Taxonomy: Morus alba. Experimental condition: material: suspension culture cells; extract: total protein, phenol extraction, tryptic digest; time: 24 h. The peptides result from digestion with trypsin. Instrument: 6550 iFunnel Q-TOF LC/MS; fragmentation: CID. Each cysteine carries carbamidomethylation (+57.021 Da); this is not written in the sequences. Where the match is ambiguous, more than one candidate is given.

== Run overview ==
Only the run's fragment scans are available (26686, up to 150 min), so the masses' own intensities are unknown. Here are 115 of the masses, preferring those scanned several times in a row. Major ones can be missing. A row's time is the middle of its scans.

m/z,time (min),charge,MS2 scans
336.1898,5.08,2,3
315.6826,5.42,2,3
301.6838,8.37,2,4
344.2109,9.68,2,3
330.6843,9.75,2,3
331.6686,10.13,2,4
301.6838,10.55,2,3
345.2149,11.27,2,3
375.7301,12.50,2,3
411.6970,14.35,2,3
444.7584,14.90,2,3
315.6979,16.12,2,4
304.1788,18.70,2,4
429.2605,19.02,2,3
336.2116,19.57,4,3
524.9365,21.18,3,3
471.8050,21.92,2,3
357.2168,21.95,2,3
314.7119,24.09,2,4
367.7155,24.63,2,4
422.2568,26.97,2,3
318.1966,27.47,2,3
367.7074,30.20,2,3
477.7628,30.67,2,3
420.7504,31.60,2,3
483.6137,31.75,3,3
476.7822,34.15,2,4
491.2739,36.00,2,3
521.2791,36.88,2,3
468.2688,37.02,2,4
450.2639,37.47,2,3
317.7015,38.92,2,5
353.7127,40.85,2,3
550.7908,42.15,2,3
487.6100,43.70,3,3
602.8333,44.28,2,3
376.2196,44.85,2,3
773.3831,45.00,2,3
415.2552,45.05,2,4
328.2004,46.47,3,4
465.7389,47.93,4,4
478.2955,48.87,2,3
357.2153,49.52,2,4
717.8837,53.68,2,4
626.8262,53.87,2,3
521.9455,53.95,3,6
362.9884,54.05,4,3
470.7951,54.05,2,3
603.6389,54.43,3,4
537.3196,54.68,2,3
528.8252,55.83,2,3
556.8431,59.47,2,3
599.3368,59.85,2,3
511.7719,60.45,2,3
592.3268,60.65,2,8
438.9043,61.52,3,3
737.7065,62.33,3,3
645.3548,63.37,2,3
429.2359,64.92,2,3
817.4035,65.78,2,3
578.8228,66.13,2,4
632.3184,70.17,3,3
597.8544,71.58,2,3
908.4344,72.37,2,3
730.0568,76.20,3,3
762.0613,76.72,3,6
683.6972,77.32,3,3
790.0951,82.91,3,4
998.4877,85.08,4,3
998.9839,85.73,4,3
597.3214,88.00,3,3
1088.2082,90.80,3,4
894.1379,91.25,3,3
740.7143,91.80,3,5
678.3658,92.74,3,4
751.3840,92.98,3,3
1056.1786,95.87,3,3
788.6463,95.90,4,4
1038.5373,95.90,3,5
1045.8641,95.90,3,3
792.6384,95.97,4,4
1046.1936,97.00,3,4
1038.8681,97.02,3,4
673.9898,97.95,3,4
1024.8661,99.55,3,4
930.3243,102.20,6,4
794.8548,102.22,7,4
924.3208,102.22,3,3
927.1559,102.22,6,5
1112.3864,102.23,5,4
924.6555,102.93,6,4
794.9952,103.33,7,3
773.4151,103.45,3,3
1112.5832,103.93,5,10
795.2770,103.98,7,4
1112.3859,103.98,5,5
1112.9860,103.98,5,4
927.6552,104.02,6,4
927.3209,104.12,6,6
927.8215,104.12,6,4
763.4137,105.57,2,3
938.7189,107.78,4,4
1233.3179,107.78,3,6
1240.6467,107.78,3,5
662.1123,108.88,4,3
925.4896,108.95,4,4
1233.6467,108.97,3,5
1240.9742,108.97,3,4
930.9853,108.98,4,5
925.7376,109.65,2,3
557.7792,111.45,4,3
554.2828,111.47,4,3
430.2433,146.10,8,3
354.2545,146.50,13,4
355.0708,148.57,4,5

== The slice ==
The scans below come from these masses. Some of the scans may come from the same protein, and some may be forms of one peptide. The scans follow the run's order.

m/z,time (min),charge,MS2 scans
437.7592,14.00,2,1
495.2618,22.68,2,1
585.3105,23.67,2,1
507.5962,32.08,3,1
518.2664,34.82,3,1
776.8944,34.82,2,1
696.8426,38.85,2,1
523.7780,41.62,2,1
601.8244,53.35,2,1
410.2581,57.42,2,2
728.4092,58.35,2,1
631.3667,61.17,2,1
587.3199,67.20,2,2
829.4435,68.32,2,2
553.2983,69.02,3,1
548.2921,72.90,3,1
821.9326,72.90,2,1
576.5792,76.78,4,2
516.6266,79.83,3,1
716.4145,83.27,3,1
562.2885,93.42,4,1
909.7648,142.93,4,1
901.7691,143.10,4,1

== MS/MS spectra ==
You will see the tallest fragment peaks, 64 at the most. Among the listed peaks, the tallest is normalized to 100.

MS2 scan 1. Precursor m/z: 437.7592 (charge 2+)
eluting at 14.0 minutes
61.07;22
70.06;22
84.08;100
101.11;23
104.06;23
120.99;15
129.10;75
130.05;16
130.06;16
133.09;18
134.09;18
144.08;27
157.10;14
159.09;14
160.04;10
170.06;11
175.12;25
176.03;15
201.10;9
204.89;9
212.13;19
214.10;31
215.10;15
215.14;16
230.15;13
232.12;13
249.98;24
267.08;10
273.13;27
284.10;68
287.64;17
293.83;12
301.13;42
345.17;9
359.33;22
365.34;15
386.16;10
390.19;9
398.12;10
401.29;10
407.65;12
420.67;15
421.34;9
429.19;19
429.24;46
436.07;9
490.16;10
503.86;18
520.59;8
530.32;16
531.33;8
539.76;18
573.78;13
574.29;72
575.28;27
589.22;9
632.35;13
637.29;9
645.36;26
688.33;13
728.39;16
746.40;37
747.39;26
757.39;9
Interpretation: KTDEILR - 0.90
Source protein: Glutathione reductase (GR, A0A6G8IU05, Morus alba)
Assignments:
84.08  imm(K-NH3)
101.11  a1+
175.12  y1+
212.13  b2-H2O+
230.15  b2+
345.17  b3+
401.29  y3+
429.24  precursor-NH3++
530.32  y4+
645.36  y5+
728.39  y6-H2O+
746.40  y6+

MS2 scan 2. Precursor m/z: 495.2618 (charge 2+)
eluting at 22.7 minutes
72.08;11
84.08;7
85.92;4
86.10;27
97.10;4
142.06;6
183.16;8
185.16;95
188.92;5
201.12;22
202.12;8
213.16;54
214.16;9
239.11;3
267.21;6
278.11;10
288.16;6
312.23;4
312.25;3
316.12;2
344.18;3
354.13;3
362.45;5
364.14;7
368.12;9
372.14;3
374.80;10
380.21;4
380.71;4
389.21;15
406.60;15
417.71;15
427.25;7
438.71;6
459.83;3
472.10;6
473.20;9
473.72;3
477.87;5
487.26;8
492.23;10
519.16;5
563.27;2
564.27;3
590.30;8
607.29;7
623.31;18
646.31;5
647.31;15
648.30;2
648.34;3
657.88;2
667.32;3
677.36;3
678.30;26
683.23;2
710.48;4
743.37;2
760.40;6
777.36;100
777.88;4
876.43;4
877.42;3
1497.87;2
Interpretation: LVVDAETDK - 0.98
Source protein: Glutathione reductase (GR, A0A6G8IU05, Morus alba)
Assignments:
72.08  imm(V)
86.10  imm(L/I)
185.16  a2+
213.16  b2+
312.23  b3+
316.12  internal DAE
427.25  b4+
438.71  y8++
492.23  y4+
563.27  y5+
678.30  y6+
777.36  y7+
876.43  y8+

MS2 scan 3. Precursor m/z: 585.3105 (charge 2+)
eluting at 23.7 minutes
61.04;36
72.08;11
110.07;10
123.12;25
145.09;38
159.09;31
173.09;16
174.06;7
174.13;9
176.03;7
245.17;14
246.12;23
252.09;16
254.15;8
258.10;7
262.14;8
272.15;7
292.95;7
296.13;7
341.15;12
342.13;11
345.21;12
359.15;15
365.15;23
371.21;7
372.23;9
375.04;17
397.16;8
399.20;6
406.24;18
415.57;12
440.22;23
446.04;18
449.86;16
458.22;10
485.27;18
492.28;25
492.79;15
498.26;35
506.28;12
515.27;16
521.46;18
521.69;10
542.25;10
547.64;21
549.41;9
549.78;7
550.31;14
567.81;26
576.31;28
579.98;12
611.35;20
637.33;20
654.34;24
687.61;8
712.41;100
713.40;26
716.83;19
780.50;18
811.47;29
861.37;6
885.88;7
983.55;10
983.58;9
Interpretation: ADATVTIVHSR - 0.90
Source protein: Bifunctional protein FolD (L484_009083, W9R8B6, Morus notabilis)
Assignments:
72.08  imm(V)
110.07  imm(H)
262.14  y2+
341.15  b4-H2O+
359.15  b4+
406.24  y7++
440.22  b5-H2O+
458.22  b5+
492.28  y9++
498.26  b10++
549.78  y10++
576.31  precursor-H2O++
611.35  y5+
654.34  b7-H2O+
712.41  y6+
811.47  y7+
983.55  y9+

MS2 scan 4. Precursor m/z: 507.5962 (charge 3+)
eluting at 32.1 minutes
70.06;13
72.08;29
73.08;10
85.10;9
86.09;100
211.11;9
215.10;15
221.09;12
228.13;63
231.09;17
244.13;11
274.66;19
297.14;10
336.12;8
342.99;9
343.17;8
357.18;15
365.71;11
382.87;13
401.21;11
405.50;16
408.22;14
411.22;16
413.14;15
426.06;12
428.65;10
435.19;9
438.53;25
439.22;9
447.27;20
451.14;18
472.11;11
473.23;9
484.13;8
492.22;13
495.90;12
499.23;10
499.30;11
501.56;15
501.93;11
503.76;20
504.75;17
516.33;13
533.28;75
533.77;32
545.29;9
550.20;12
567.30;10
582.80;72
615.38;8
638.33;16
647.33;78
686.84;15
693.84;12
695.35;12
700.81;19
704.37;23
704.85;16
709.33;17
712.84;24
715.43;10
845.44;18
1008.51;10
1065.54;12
Interpretation: LNEVGYDDVGGVRK - 0.99
Source protein: a variant or close relative of Cell division cycle protein 48-like protein (L484_024355, W9RWY6, Morus notabilis)
Assignments:
72.08  imm(V)
86.09  imm(L/I)
211.11  b2-NH3+
228.13  b2+
336.12  internal GYD
357.18  b3+
365.71  y7++
435.19  internal VGYD
439.22  b4-NH3+
451.14  internal GYDD
499.30  y5-NH3+
501.93  precursor-NH3+++
516.33  y5+
533.28  y10++
582.80  y11++
615.38  y6+
638.33  y12-H2O++
647.33  y12++
695.35  y13-H2O++
845.44  y8+
1008.51  y9+
1065.54  y10+

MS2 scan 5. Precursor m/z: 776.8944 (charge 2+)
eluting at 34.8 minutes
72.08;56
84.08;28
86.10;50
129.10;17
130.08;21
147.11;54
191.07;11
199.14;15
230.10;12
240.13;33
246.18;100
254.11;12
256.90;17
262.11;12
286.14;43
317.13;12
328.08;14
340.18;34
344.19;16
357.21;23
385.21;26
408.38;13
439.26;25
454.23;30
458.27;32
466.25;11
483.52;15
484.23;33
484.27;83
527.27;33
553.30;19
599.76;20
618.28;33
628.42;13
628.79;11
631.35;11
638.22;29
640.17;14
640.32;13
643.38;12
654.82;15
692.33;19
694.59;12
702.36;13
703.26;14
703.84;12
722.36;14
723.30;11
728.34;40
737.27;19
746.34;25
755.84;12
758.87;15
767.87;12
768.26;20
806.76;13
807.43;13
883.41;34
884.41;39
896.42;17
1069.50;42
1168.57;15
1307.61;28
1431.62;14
Interpretation: LGDVVSVHQCPDVK - 0.99
Source protein: Cell division cycle protein 48-like protein (L484_024355, W9RWY6, Morus notabilis)
Assignments:
72.08  imm(V)
84.08  imm(K-NH3)
86.10  imm(L/I)
130.08  y1-NH3+
147.11  y1+
199.14  internal VV
246.18  y2+
286.14  b3+
344.19  y3-NH3+
357.21  a4+
385.21  b4+
458.27  y4+
484.27  b5+
553.30  b6-H2O+
618.28  y5+
703.84  b13++
728.34  y6-H2O+
746.34  y6+
807.43  b8+
883.41  y7+
1069.50  y9+
1168.57  y10+
1307.61  b12+

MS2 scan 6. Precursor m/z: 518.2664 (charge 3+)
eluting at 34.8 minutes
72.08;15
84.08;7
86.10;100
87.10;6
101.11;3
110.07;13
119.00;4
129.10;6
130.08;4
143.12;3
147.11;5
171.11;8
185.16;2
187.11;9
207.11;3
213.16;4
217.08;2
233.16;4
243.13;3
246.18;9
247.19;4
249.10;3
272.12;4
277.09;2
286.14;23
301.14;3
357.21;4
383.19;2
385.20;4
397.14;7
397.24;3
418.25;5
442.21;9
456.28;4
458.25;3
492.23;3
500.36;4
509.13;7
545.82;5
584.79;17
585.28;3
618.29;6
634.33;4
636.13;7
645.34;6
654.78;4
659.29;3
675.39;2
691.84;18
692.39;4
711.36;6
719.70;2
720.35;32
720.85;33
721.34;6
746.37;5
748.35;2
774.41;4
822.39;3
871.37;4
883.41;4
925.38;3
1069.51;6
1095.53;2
The same neutral mass as scan 5, at another charge and at about the same time. The peaks in common include scan 5's b3+, b4+, y1+, y2+, y4+, y5+, y7+ and y9+.
Interpretation: LGDVVSVHQCPDVK - 0.99
Source protein: Cell division cycle protein 48-like protein (L484_024355, W9RWY6, Morus notabilis)
Assignments:
72.08  imm(V)
84.08  imm(K-NH3)
86.10  imm(L/I)
101.11  imm(K)
110.07  imm(H)
130.08  y1-NH3+
143.12  a2+
147.11  y1+
171.11  b2+
187.11  internal VS
246.18  y2+
286.14  b3+
301.14  y5-NH3++
385.20  b4+
442.21  y7++
458.25  y4+
584.79  y10++
618.29  y5+
634.33  y11++
691.84  y12++
711.36  y13-H2O++
720.35  y13++
720.85  y13++ iso1
883.41  y7+
1069.51  y9+
1095.53  b10+

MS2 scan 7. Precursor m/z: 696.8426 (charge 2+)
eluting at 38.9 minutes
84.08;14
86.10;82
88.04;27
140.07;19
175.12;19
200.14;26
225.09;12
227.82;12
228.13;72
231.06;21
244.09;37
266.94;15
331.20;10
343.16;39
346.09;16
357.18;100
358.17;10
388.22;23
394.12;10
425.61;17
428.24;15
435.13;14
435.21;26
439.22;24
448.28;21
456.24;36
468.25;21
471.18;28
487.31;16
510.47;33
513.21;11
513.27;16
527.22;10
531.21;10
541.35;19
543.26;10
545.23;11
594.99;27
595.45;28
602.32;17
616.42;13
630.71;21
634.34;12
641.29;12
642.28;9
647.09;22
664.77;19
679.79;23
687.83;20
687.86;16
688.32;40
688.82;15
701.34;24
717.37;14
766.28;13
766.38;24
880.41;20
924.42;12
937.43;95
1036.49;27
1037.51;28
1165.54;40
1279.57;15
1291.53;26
Relative to scan 4, this peptide measures about 128.10 Da lighter. The peaks in common include that scan's b2+ and b3+. Shifted by that mass: scan 4's y9+ to 880.41 (y8+ here), y10+ to 937.43 (y9+ here).
Interpretation: LNEVGYDDVGGVR - 0.99
Source protein: a variant or close relative of Cell division cycle protein 48-like protein (L484_024355, W9RWY6, Morus notabilis)
Assignments:
86.10  imm(L/I)
88.04  imm(D)
175.12  y1+
200.14  a2+
228.13  b2+
244.09  internal NE
343.16  internal NEV
357.18  b3+
394.12  internal YDD
439.22  b4-NH3+
456.24  b4+
487.31  y5+
513.27  b5+
602.32  y6+
687.83  precursor-H2O++
688.32  precursor-NH3++
880.41  y8+
937.43  y9+
1036.49  y10+
1165.54  y11+
1279.57  y12+

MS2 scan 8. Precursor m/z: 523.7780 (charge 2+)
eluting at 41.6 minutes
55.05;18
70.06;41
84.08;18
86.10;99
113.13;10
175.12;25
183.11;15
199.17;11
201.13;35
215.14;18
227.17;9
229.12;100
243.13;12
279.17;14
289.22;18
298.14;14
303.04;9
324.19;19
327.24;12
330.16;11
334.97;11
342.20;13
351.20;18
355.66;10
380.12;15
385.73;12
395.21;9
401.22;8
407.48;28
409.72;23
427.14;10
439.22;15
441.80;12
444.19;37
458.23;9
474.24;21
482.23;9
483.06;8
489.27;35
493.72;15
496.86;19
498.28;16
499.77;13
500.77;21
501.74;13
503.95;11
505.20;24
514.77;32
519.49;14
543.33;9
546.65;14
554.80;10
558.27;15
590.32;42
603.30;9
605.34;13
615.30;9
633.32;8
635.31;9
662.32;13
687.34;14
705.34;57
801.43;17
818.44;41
Interpretation: LDLDTGGLSR - 0.99
Source protein: Beta-glucosidase 44 (L484_017397, W9R530, Morus notabilis)
Assignments:
86.10  imm(L/I)
175.12  y1+
201.13  a2+
229.12  b2+
324.19  b3-H2O+
330.16  internal LDT
342.20  b3+
409.72  y8++
439.22  b4-H2O+
458.23  y9-H2O++
489.27  y5+
514.77  precursor-H2O++
558.27  b5+
590.32  y6+
615.30  b6+
687.34  y7-H2O+
705.34  y7+
818.44  y8+

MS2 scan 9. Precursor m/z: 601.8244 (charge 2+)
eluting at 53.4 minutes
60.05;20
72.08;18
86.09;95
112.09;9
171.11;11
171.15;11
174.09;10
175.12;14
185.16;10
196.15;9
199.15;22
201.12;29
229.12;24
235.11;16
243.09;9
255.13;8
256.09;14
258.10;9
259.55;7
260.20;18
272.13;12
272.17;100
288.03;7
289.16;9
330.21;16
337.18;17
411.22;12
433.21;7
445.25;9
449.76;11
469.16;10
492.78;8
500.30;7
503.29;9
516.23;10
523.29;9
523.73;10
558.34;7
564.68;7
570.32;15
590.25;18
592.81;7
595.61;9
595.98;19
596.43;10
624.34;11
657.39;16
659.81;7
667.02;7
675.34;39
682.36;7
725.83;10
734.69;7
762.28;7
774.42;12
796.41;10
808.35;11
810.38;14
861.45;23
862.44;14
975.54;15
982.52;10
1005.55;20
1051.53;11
Interpretation: IDISVSDALNR - 0.99
Source protein: threonine--tRNA ligase (L484_027813, W9RCY1, Morus notabilis)
Assignments:
72.08  imm(V)
86.09  imm(L/I)
112.09  imm(R-NH3)
175.12  y1+
201.12  a2+
229.12  b2+
272.13  y2-NH3+
289.16  y2+
411.22  b4-H2O+
592.81  precursor-H2O++
675.34  y6+
774.42  y7+
861.45  y8+

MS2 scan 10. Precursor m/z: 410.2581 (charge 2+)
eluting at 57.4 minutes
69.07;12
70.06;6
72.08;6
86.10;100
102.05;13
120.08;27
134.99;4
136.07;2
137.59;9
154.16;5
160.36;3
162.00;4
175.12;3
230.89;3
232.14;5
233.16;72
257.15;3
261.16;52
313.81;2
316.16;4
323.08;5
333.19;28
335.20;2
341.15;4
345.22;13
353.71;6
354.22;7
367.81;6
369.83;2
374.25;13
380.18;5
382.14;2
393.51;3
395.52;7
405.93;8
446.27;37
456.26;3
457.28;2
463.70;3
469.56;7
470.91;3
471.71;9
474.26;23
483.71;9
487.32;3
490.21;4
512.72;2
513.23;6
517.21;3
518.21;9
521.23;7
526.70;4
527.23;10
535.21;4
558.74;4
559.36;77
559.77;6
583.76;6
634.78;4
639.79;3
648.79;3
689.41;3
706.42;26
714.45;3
Interpretation: IFLLTGR - 0.99
Source protein: Acid phosphatase 1 (L484_006982, W9S6E0, Morus notabilis)
Assignments:
86.10  imm(L/I)
120.08  imm(F)
175.12  y1+
232.14  y2+
233.16  a2+
261.16  b2+
316.16  y3-NH3+
333.19  y3+
353.71  y6++
374.25  b3+
446.27  y4+
487.32  b4+
559.36  y5+
706.42  y6+

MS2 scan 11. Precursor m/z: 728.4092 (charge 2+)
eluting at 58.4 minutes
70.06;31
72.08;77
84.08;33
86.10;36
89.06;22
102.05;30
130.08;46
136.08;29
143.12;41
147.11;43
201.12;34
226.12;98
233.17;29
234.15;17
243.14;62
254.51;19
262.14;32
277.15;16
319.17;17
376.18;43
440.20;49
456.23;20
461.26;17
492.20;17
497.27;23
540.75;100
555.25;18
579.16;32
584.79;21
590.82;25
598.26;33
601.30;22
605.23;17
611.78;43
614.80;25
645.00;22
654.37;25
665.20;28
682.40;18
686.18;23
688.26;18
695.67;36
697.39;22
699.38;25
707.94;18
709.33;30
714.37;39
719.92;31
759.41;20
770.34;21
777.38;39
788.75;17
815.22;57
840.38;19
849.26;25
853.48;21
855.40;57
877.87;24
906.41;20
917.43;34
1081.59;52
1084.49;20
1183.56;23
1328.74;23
Interpretation: RLNLEAVGVELDK - 0.90
Source protein: Glutathione reductase (GR, A0A6G8IU05, Morus alba)
Assignments:
72.08  imm(V)
86.10  imm(L/I)
102.05  imm(E)
130.08  y1-NH3+
147.11  y1+
262.14  y2+
584.79  y11-H2O++
697.39  b6+
759.41  y7+
853.48  b8+
1081.59  b10+

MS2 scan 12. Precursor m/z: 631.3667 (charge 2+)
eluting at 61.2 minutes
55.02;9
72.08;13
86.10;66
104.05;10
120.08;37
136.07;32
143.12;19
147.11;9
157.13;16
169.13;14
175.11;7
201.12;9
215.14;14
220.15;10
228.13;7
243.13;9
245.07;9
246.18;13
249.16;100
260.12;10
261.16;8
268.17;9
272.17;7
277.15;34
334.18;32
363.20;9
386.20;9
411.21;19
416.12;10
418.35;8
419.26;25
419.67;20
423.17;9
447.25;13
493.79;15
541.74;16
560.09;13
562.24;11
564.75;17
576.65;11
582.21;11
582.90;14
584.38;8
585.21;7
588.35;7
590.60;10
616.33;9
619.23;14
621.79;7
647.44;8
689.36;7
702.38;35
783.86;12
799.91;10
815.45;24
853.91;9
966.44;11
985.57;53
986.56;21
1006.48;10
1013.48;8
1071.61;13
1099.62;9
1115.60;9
Interpretation: YLGLLNDQVVK - 0.95
Source protein: Beta-glucosidase 44 (L484_017397, W9R530, Morus notabilis)
Assignments:
72.08  imm(V)
86.10  imm(L/I)
136.07  imm(Y)
246.18  y2+
249.16  a2+
277.15  b2+
334.18  b3+
702.38  y6+
815.45  y7+
985.57  y9+
1115.60  b10+

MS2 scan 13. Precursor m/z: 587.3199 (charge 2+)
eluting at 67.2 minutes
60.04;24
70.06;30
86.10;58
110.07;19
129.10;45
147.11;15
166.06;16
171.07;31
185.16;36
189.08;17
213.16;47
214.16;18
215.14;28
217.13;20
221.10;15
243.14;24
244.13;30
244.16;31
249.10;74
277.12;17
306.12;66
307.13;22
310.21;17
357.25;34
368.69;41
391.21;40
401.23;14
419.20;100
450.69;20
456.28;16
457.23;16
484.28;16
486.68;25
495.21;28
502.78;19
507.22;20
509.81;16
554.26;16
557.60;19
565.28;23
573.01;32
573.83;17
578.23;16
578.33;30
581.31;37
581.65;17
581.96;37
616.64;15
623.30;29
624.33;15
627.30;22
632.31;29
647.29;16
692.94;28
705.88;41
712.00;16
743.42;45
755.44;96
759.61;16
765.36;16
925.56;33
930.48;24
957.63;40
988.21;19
Interpretation: [-17.0265]-QHGLPMGLLPK - 0.90
Source protein: DUF538 domain-containing protein (L484_015854, W9RDZ7, Morus notabilis)
Assignments:
70.06  imm(P)
86.10  imm(L/I)
110.07  imm(H)
129.10  y1-H2O+
147.11  y1+
221.10  a2+
249.10  b2+
306.12  b3+
357.25  y3+
391.21  a4+
419.20  b4+
457.23  b9-NH3++
578.33  precursor-H2O++
647.29  b6+
755.44  y7+
925.56  y9+
930.48  b9+

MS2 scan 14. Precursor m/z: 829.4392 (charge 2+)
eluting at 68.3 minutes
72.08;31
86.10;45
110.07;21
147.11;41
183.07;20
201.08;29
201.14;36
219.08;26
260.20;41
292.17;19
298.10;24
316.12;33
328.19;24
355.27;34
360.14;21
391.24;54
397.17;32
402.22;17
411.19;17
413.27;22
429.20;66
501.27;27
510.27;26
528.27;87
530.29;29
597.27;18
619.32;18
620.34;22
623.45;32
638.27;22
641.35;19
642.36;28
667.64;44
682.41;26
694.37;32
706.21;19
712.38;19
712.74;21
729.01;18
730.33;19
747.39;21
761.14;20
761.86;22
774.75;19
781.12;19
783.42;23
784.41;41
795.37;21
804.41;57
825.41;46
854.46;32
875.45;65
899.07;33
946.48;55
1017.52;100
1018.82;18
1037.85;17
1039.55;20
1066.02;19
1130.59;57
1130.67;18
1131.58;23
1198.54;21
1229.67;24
Interpretation: EADIVIAAAGQPMMIK - 0.99
Source protein: Bifunctional protein FolD (L484_009083, W9R8B6, Morus notabilis)
Assignments:
72.08  imm(V)
86.10  imm(L/I)
147.11  y1+
201.08  b2+
260.20  y2+
298.10  b3-H2O+
316.12  b3+
360.14  internal PMM
391.24  y3+
411.19  b4-H2O+
429.20  b4+
528.27  b5+
619.32  y5+
641.35  b6+
694.37  b7-H2O+
712.38  b7+
747.39  y6+
783.42  b8+
804.41  y7+
854.46  b9+
875.45  y8+
946.48  y9+
1017.52  y10+
1039.55  b11+
1130.59  y11+
1229.67  y12+

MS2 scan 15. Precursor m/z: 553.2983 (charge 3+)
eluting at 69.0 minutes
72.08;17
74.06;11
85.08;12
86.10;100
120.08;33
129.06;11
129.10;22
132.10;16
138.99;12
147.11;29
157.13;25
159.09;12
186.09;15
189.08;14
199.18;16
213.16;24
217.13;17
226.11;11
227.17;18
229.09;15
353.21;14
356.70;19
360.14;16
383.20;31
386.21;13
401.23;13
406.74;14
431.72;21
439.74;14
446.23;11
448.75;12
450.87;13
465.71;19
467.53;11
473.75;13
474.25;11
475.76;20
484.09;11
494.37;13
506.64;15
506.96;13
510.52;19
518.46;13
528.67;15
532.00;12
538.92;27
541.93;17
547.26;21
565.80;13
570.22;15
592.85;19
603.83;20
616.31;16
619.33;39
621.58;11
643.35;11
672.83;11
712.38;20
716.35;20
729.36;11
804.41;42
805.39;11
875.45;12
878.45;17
The same neutral mass as scan 14, at another charge. Shared peaks include that scan's b7+, y1+, y5+, y7+ and y8+.
Interpretation: EADIVIAAAGQPMMIK - 0.90
Source protein: Bifunctional protein FolD (L484_009083, W9R8B6, Morus notabilis)
Assignments:
72.08  imm(V)
74.06  y1++
86.10  imm(L/I)
129.10  y1-H2O+
147.11  y1+
473.75  y9++
565.80  y11++
619.33  y5+
712.38  b7+
804.41  y7+
875.45  y8+

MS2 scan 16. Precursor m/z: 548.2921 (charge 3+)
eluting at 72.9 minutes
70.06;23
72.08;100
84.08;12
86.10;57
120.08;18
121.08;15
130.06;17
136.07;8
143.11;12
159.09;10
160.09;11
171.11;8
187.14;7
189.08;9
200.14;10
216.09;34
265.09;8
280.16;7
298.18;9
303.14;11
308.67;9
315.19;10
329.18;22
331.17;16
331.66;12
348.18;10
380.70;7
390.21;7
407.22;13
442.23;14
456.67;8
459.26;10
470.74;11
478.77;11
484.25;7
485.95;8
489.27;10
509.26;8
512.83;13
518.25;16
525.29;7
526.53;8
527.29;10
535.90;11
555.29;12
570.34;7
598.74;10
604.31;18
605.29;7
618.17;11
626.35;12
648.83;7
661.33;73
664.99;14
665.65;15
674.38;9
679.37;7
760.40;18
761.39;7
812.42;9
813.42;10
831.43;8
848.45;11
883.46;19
Interpretation: TNIPSIWAVGDVTNR - 0.99
Source protein: Glutathione reductase (GR, A0A6G8IU05, Morus alba)
Assignments:
70.06  imm(P)
72.08  imm(V)
86.10  imm(L/I)
159.09  imm(W)
216.09  b2+
298.18  internal IPS
329.18  b3+
331.17  y6++
380.70  y7++
390.21  y3+
489.27  y4+
509.26  y9++
555.29  internal PSIWA
604.31  y5+
626.35  b6+
648.83  y12-H2O++
661.33  y6+
760.40  y7+
812.42  b7+
813.42  y8-H2O+
831.43  y8+
883.46  b8+

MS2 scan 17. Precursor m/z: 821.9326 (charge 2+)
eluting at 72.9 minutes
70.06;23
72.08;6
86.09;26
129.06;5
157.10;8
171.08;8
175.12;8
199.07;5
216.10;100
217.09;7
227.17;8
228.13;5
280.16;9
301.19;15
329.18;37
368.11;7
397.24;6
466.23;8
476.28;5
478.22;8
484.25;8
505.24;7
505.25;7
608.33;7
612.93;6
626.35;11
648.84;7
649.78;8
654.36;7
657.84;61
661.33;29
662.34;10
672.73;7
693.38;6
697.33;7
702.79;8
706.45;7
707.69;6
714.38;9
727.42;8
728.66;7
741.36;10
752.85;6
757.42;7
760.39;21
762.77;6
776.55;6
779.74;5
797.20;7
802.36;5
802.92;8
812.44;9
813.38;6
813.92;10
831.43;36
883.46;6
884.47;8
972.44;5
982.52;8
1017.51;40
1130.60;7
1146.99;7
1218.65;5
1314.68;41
Same neutral mass as scan 16, at another charge and at about the same time. The peaks in common include scan 16's b2+, b3+, b6+, b7+, b8+, y6+, y7+ and y8+.
Interpretation: TNIPSIWAVGDVTNR - 0.99
Source protein: Glutathione reductase (GR, A0A6G8IU05, Morus alba)
Assignments:
70.06  imm(P)
72.08  imm(V)
86.09  imm(L/I)
157.10  internal VG
175.12  y1+
199.07  b2-NH3+
216.10  b2+
301.19  a3+
329.18  b3+
484.25  internal PSIW
626.35  b6+
648.84  y12-H2O++
654.36  internal PSIWAV
657.84  y12++
661.33  y6+
714.38  y13++
760.39  y7+
812.44  b7+
831.43  y8+
883.46  b8+
982.52  b9+
1017.51  y9+
1130.60  y10+
1314.68  y12+

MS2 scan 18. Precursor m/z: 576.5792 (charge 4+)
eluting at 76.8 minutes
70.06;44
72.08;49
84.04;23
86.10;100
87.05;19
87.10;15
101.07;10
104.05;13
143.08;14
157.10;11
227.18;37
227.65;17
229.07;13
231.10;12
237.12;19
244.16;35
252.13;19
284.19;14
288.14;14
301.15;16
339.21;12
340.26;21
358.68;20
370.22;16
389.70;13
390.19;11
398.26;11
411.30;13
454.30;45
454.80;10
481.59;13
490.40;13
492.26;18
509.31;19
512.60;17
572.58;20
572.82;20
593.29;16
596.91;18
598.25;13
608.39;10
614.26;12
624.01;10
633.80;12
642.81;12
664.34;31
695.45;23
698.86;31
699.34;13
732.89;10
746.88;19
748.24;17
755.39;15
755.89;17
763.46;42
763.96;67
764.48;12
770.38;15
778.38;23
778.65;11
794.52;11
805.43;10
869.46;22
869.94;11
Interpretation: VHELNANPDVHGILVQLPLPK - 0.90
Source protein: Bifunctional protein FolD (L484_009083, W9R8B6, Morus notabilis)
Assignments:
70.06  imm(P)
72.08  imm(V)
84.04  imm(E-H2O)
86.10  imm(L/I)
87.05  imm(N)
101.07  imm(Q)
227.18  internal IL
227.65  y4++
244.16  y2+
389.70  b7++
454.30  y4+
509.31  y14+++
593.29  b5+
633.80  b12-NH3++
664.34  b6+
695.45  y6+
698.86  b13++
746.88  b14-NH3++
755.39  b14++
755.89  b14++ iso1
763.46  y14++
778.38  b7+
794.52  y7+

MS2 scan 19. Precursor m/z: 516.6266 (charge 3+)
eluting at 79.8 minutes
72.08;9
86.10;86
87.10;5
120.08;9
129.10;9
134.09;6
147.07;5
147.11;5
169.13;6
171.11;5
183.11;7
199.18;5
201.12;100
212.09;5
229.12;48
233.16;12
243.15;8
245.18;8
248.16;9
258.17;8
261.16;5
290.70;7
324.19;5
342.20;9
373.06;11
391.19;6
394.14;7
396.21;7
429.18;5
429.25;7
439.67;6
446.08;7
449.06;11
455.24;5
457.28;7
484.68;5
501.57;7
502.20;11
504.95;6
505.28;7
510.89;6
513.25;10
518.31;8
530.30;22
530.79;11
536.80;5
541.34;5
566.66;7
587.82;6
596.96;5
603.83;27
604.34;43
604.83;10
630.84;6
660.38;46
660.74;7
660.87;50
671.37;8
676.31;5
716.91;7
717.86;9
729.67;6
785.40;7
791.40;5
Interpretation: DLLFIRPDAVFNK - 0.90
Source protein: glucose-6-phosphate 1-epimerase (L484_014599, W9R906, Morus notabilis)
Assignments:
72.08  imm(V)
86.10  imm(L/I)
120.08  imm(F)
201.12  a2+
229.12  b2+
243.15  y2-H2O+
261.16  y2+
324.19  b3-H2O+
342.20  b3+
391.19  y3-NH3+
530.30  y9++
603.83  y10++
660.38  y11++
716.91  y12++

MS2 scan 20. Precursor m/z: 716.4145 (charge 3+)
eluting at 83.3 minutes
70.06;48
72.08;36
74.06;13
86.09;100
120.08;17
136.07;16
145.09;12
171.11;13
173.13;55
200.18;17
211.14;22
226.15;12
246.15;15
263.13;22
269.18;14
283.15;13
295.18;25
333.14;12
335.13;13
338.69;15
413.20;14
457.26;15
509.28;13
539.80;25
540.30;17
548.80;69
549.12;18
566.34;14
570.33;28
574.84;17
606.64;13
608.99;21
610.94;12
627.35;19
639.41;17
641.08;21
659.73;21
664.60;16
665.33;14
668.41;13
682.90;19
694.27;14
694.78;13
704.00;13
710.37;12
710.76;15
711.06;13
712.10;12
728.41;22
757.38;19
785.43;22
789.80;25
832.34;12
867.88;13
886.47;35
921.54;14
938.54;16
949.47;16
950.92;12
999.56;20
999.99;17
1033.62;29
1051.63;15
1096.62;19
Interpretation: AVFVVHLATIPITGTGINPAR - 0.99
Source protein: Aquaporin PIP2-7 (L484_008370, W9RXC2, Morus notabilis)
Assignments:
70.06  imm(P)
72.08  imm(V)
74.06  imm(T)
86.09  imm(L/I)
171.11  b2+
211.14  internal IP
246.15  y2+
457.26  y4+
539.80  y11-H2O++
540.30  y11-NH3++
548.80  y11++
570.33  y5+
574.84  b11++
627.35  y6+
728.41  y7+
785.43  y8+
886.47  y9+
938.54  b9+
999.56  y10+
1033.62  b10-H2O+
1051.63  b10+
1096.62  y11+

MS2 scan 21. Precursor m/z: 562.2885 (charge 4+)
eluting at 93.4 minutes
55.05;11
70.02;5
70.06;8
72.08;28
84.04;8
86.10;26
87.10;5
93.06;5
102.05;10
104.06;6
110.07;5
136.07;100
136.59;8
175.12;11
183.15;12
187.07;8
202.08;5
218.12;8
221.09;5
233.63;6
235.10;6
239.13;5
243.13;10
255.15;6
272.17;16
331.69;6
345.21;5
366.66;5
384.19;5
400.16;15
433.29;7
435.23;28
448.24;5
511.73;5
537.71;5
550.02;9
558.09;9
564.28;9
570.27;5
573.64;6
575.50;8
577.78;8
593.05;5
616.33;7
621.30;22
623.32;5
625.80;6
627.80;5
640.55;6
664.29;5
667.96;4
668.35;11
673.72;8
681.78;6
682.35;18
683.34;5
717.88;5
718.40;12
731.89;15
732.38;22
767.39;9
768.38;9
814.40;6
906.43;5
Interpretation: DFHIGWFLHPIVYGEYPR - 0.99
Source protein: Beta-glucosidase 44 (L484_017397, W9R530, Morus notabilis)
Assignments:
70.06  imm(P)
72.08  imm(V)
86.10  imm(L/I)
102.05  imm(E)
110.07  imm(H)
136.07  imm(Y)
136.59  y2++
175.12  y1+
187.07  internal GE
218.12  y3++
221.09  internal YG
255.15  y2-NH3+
272.17  y2+
400.16  b3+
435.23  y3+
564.28  y4+
570.27  b5+
621.30  y5+
625.80  b10++
682.35  b11++
731.89  b12++
906.43  b15++

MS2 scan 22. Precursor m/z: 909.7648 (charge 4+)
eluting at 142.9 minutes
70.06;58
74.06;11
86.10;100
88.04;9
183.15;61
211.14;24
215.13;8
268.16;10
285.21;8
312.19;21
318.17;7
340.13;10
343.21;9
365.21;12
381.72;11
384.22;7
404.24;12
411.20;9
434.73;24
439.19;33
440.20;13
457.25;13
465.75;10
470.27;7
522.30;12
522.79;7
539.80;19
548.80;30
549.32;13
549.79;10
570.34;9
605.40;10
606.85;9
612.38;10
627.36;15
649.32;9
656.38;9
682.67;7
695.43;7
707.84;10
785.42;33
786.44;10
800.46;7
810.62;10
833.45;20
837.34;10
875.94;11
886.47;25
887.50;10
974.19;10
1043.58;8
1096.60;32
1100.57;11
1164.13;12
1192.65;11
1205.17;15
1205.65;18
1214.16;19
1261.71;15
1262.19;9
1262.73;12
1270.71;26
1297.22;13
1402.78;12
Interpretation: no confident match

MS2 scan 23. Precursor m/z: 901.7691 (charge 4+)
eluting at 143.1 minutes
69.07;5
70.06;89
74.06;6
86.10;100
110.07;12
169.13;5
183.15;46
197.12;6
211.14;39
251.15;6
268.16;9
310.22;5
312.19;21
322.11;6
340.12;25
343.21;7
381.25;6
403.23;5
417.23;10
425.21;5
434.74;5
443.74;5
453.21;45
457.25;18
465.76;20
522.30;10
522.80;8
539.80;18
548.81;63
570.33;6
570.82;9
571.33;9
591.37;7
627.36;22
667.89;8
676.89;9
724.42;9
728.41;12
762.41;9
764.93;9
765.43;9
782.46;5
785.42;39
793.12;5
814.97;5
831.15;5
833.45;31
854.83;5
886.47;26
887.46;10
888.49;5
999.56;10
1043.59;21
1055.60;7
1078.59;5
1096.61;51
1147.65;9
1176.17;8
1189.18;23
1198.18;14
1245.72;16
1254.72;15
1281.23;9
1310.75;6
Relative to scan 20, this peptide measures about 1456.83 Da heavier. The peaks in common include that scan's y5+, y6+, y7+, y8+, y9+, y10+, y11+ and y11++.
Interpretation: DSHIPVLAPLPIGFAVFVVHLATIPITGTGINPAR - 0.99
Source protein: Aquaporin PIP2-7 (L484_008370, W9RXC2, Morus notabilis)
Assignments:
70.06  imm(P)
74.06  imm(T)
86.10  imm(L/I)
110.07  imm(H)
183.15  internal IP-CO
211.14  internal IP
251.15  internal HI
268.16  internal PIG
312.19  internal TIP
322.11  b3-H2O+
340.12  b3+
343.21  y3+
381.25  internal PVLA
417.23  b8++
434.74  y9-H2O++
443.74  y9++
453.21  b4+
457.25  y4+
465.76  b9++
522.30  b10++
539.80  y11-H2O++
548.81  y11++
570.33  y5+
570.82  b11++
627.36  y6+
728.41  y7+
762.41  b7+
764.93  b15++
765.43  b22+++
785.42  y8+
833.45  b8+
886.47  y9+
999.56  y10+
1043.59  b10+
1055.60  b20++
1078.59  y11-H2O+
1096.61  y11+
1147.65  b22++
1176.17  y23++
1189.18  b23-H2O++
1198.18  b23++
1245.72  b24-H2O++
1254.72  b24++
1281.23  y25++
1310.75  b13+

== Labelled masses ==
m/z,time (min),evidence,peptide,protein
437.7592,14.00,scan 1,KTDEILR,Glutathione reductase (A0A6G8IU05)
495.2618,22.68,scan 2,LVVDAETDK,Glutathione reductase (A0A6G8IU05)
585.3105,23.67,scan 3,ADATVTIVHSR,Bifunctional protein FolD (W9R8B6)
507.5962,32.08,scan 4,LNEVGYDDVGGVRK,a variant or close relative of Cell division cycle protein 48-like protein (W9RWY6)
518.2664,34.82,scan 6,LGDVVSVHQCPDVK,Cell division cycle protein 48-like protein (W9RWY6)
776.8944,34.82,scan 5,LGDVVSVHQCPDVK,Cell division cycle protein 48-like protein (W9RWY6)
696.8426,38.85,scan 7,LNEVGYDDVGGVR,a variant or close relative of Cell division cycle protein 48-like protein (W9RWY6)
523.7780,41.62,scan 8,LDLDTGGLSR,Beta-glucosidase 44 (W9R530)
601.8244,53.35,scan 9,IDISVSDALNR,threonine--tRNA ligase (W9RCY1)
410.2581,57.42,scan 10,IFLLTGR,Acid phosphatase 1 (W9S6E0)
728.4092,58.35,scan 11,RLNLEAVGVELDK,Glutathione reductase (A0A6G8IU05)
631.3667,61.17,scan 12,YLGLLNDQVVK,Beta-glucosidase 44 (W9R530)
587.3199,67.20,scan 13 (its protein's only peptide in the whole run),[-17.0265]-QHGLPMGLLPK,DUF538 domain-containing protein (W9RDZ7) (rests on one peptide)
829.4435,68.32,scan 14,EADIVIAAAGQPMMIK,Bifunctional protein FolD (W9R8B6)
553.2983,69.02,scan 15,EADIVIAAAGQPMMIK,Bifunctional protein FolD (W9R8B6)
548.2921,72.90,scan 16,TNIPSIWAVGDVTNR,Glutathione reductase (A0A6G8IU05)
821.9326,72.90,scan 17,TNIPSIWAVGDVTNR,Glutathione reductase (A0A6G8IU05)
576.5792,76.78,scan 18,VHELNANPDVHGILVQLPLPK,Bifunctional protein FolD (W9R8B6)
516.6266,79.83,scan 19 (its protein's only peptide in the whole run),DLLFIRPDAVFNK,glucose-6-phosphate 1-epimerase (W9R906) (rests on one peptide)
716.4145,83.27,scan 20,AVFVVHLATIPITGTGINPAR,Aquaporin PIP2-7 (W9RXC2)
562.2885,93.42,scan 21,DFHIGWFLHPIVYGEYPR,Beta-glucosidase 44 (W9R530)
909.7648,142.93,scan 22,no label,-
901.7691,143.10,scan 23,DSHIPVLAPLPIGFAVFVVHLATIPITGTGINPAR,Aquaporin PIP2-7 (W9RXC2)

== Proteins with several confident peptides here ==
- Scans 1, 2, 11, 16 and 17: 4 peptides of Glutathione reductase (GR, A0A6G8IU05, Morus alba). These scans cover residues 116-122, 301-313, 325-339 and 423-431 of its 496 residues.
- Scans 3, 14, 15 and 18: 3 peptides of Bifunctional protein FolD (L484_009083, W9R8B6, Morus notabilis). These scans cover residues 91-111, 155-165 and 175-190 of its 264 residues.
- Scans 4, 5, 6 and 7: 3 peptides of Cell division cycle protein 48-like protein (L484_024355, W9RWY6, Morus notabilis) or of its close relatives.
- Scans 8, 12 and 21: 3 peptides of Beta-glucosidase 44 (L484_017397, W9R530, Morus notabilis). These scans cover residues 34-43, 172-182 and 299-316 of its 512 residues.
- Scans 20 and 23: 2 peptides of Aquaporin PIP2-7 (L484_008370, W9RXC2, Morus notabilis). These scans cover residues 192-226 of its 282 residues.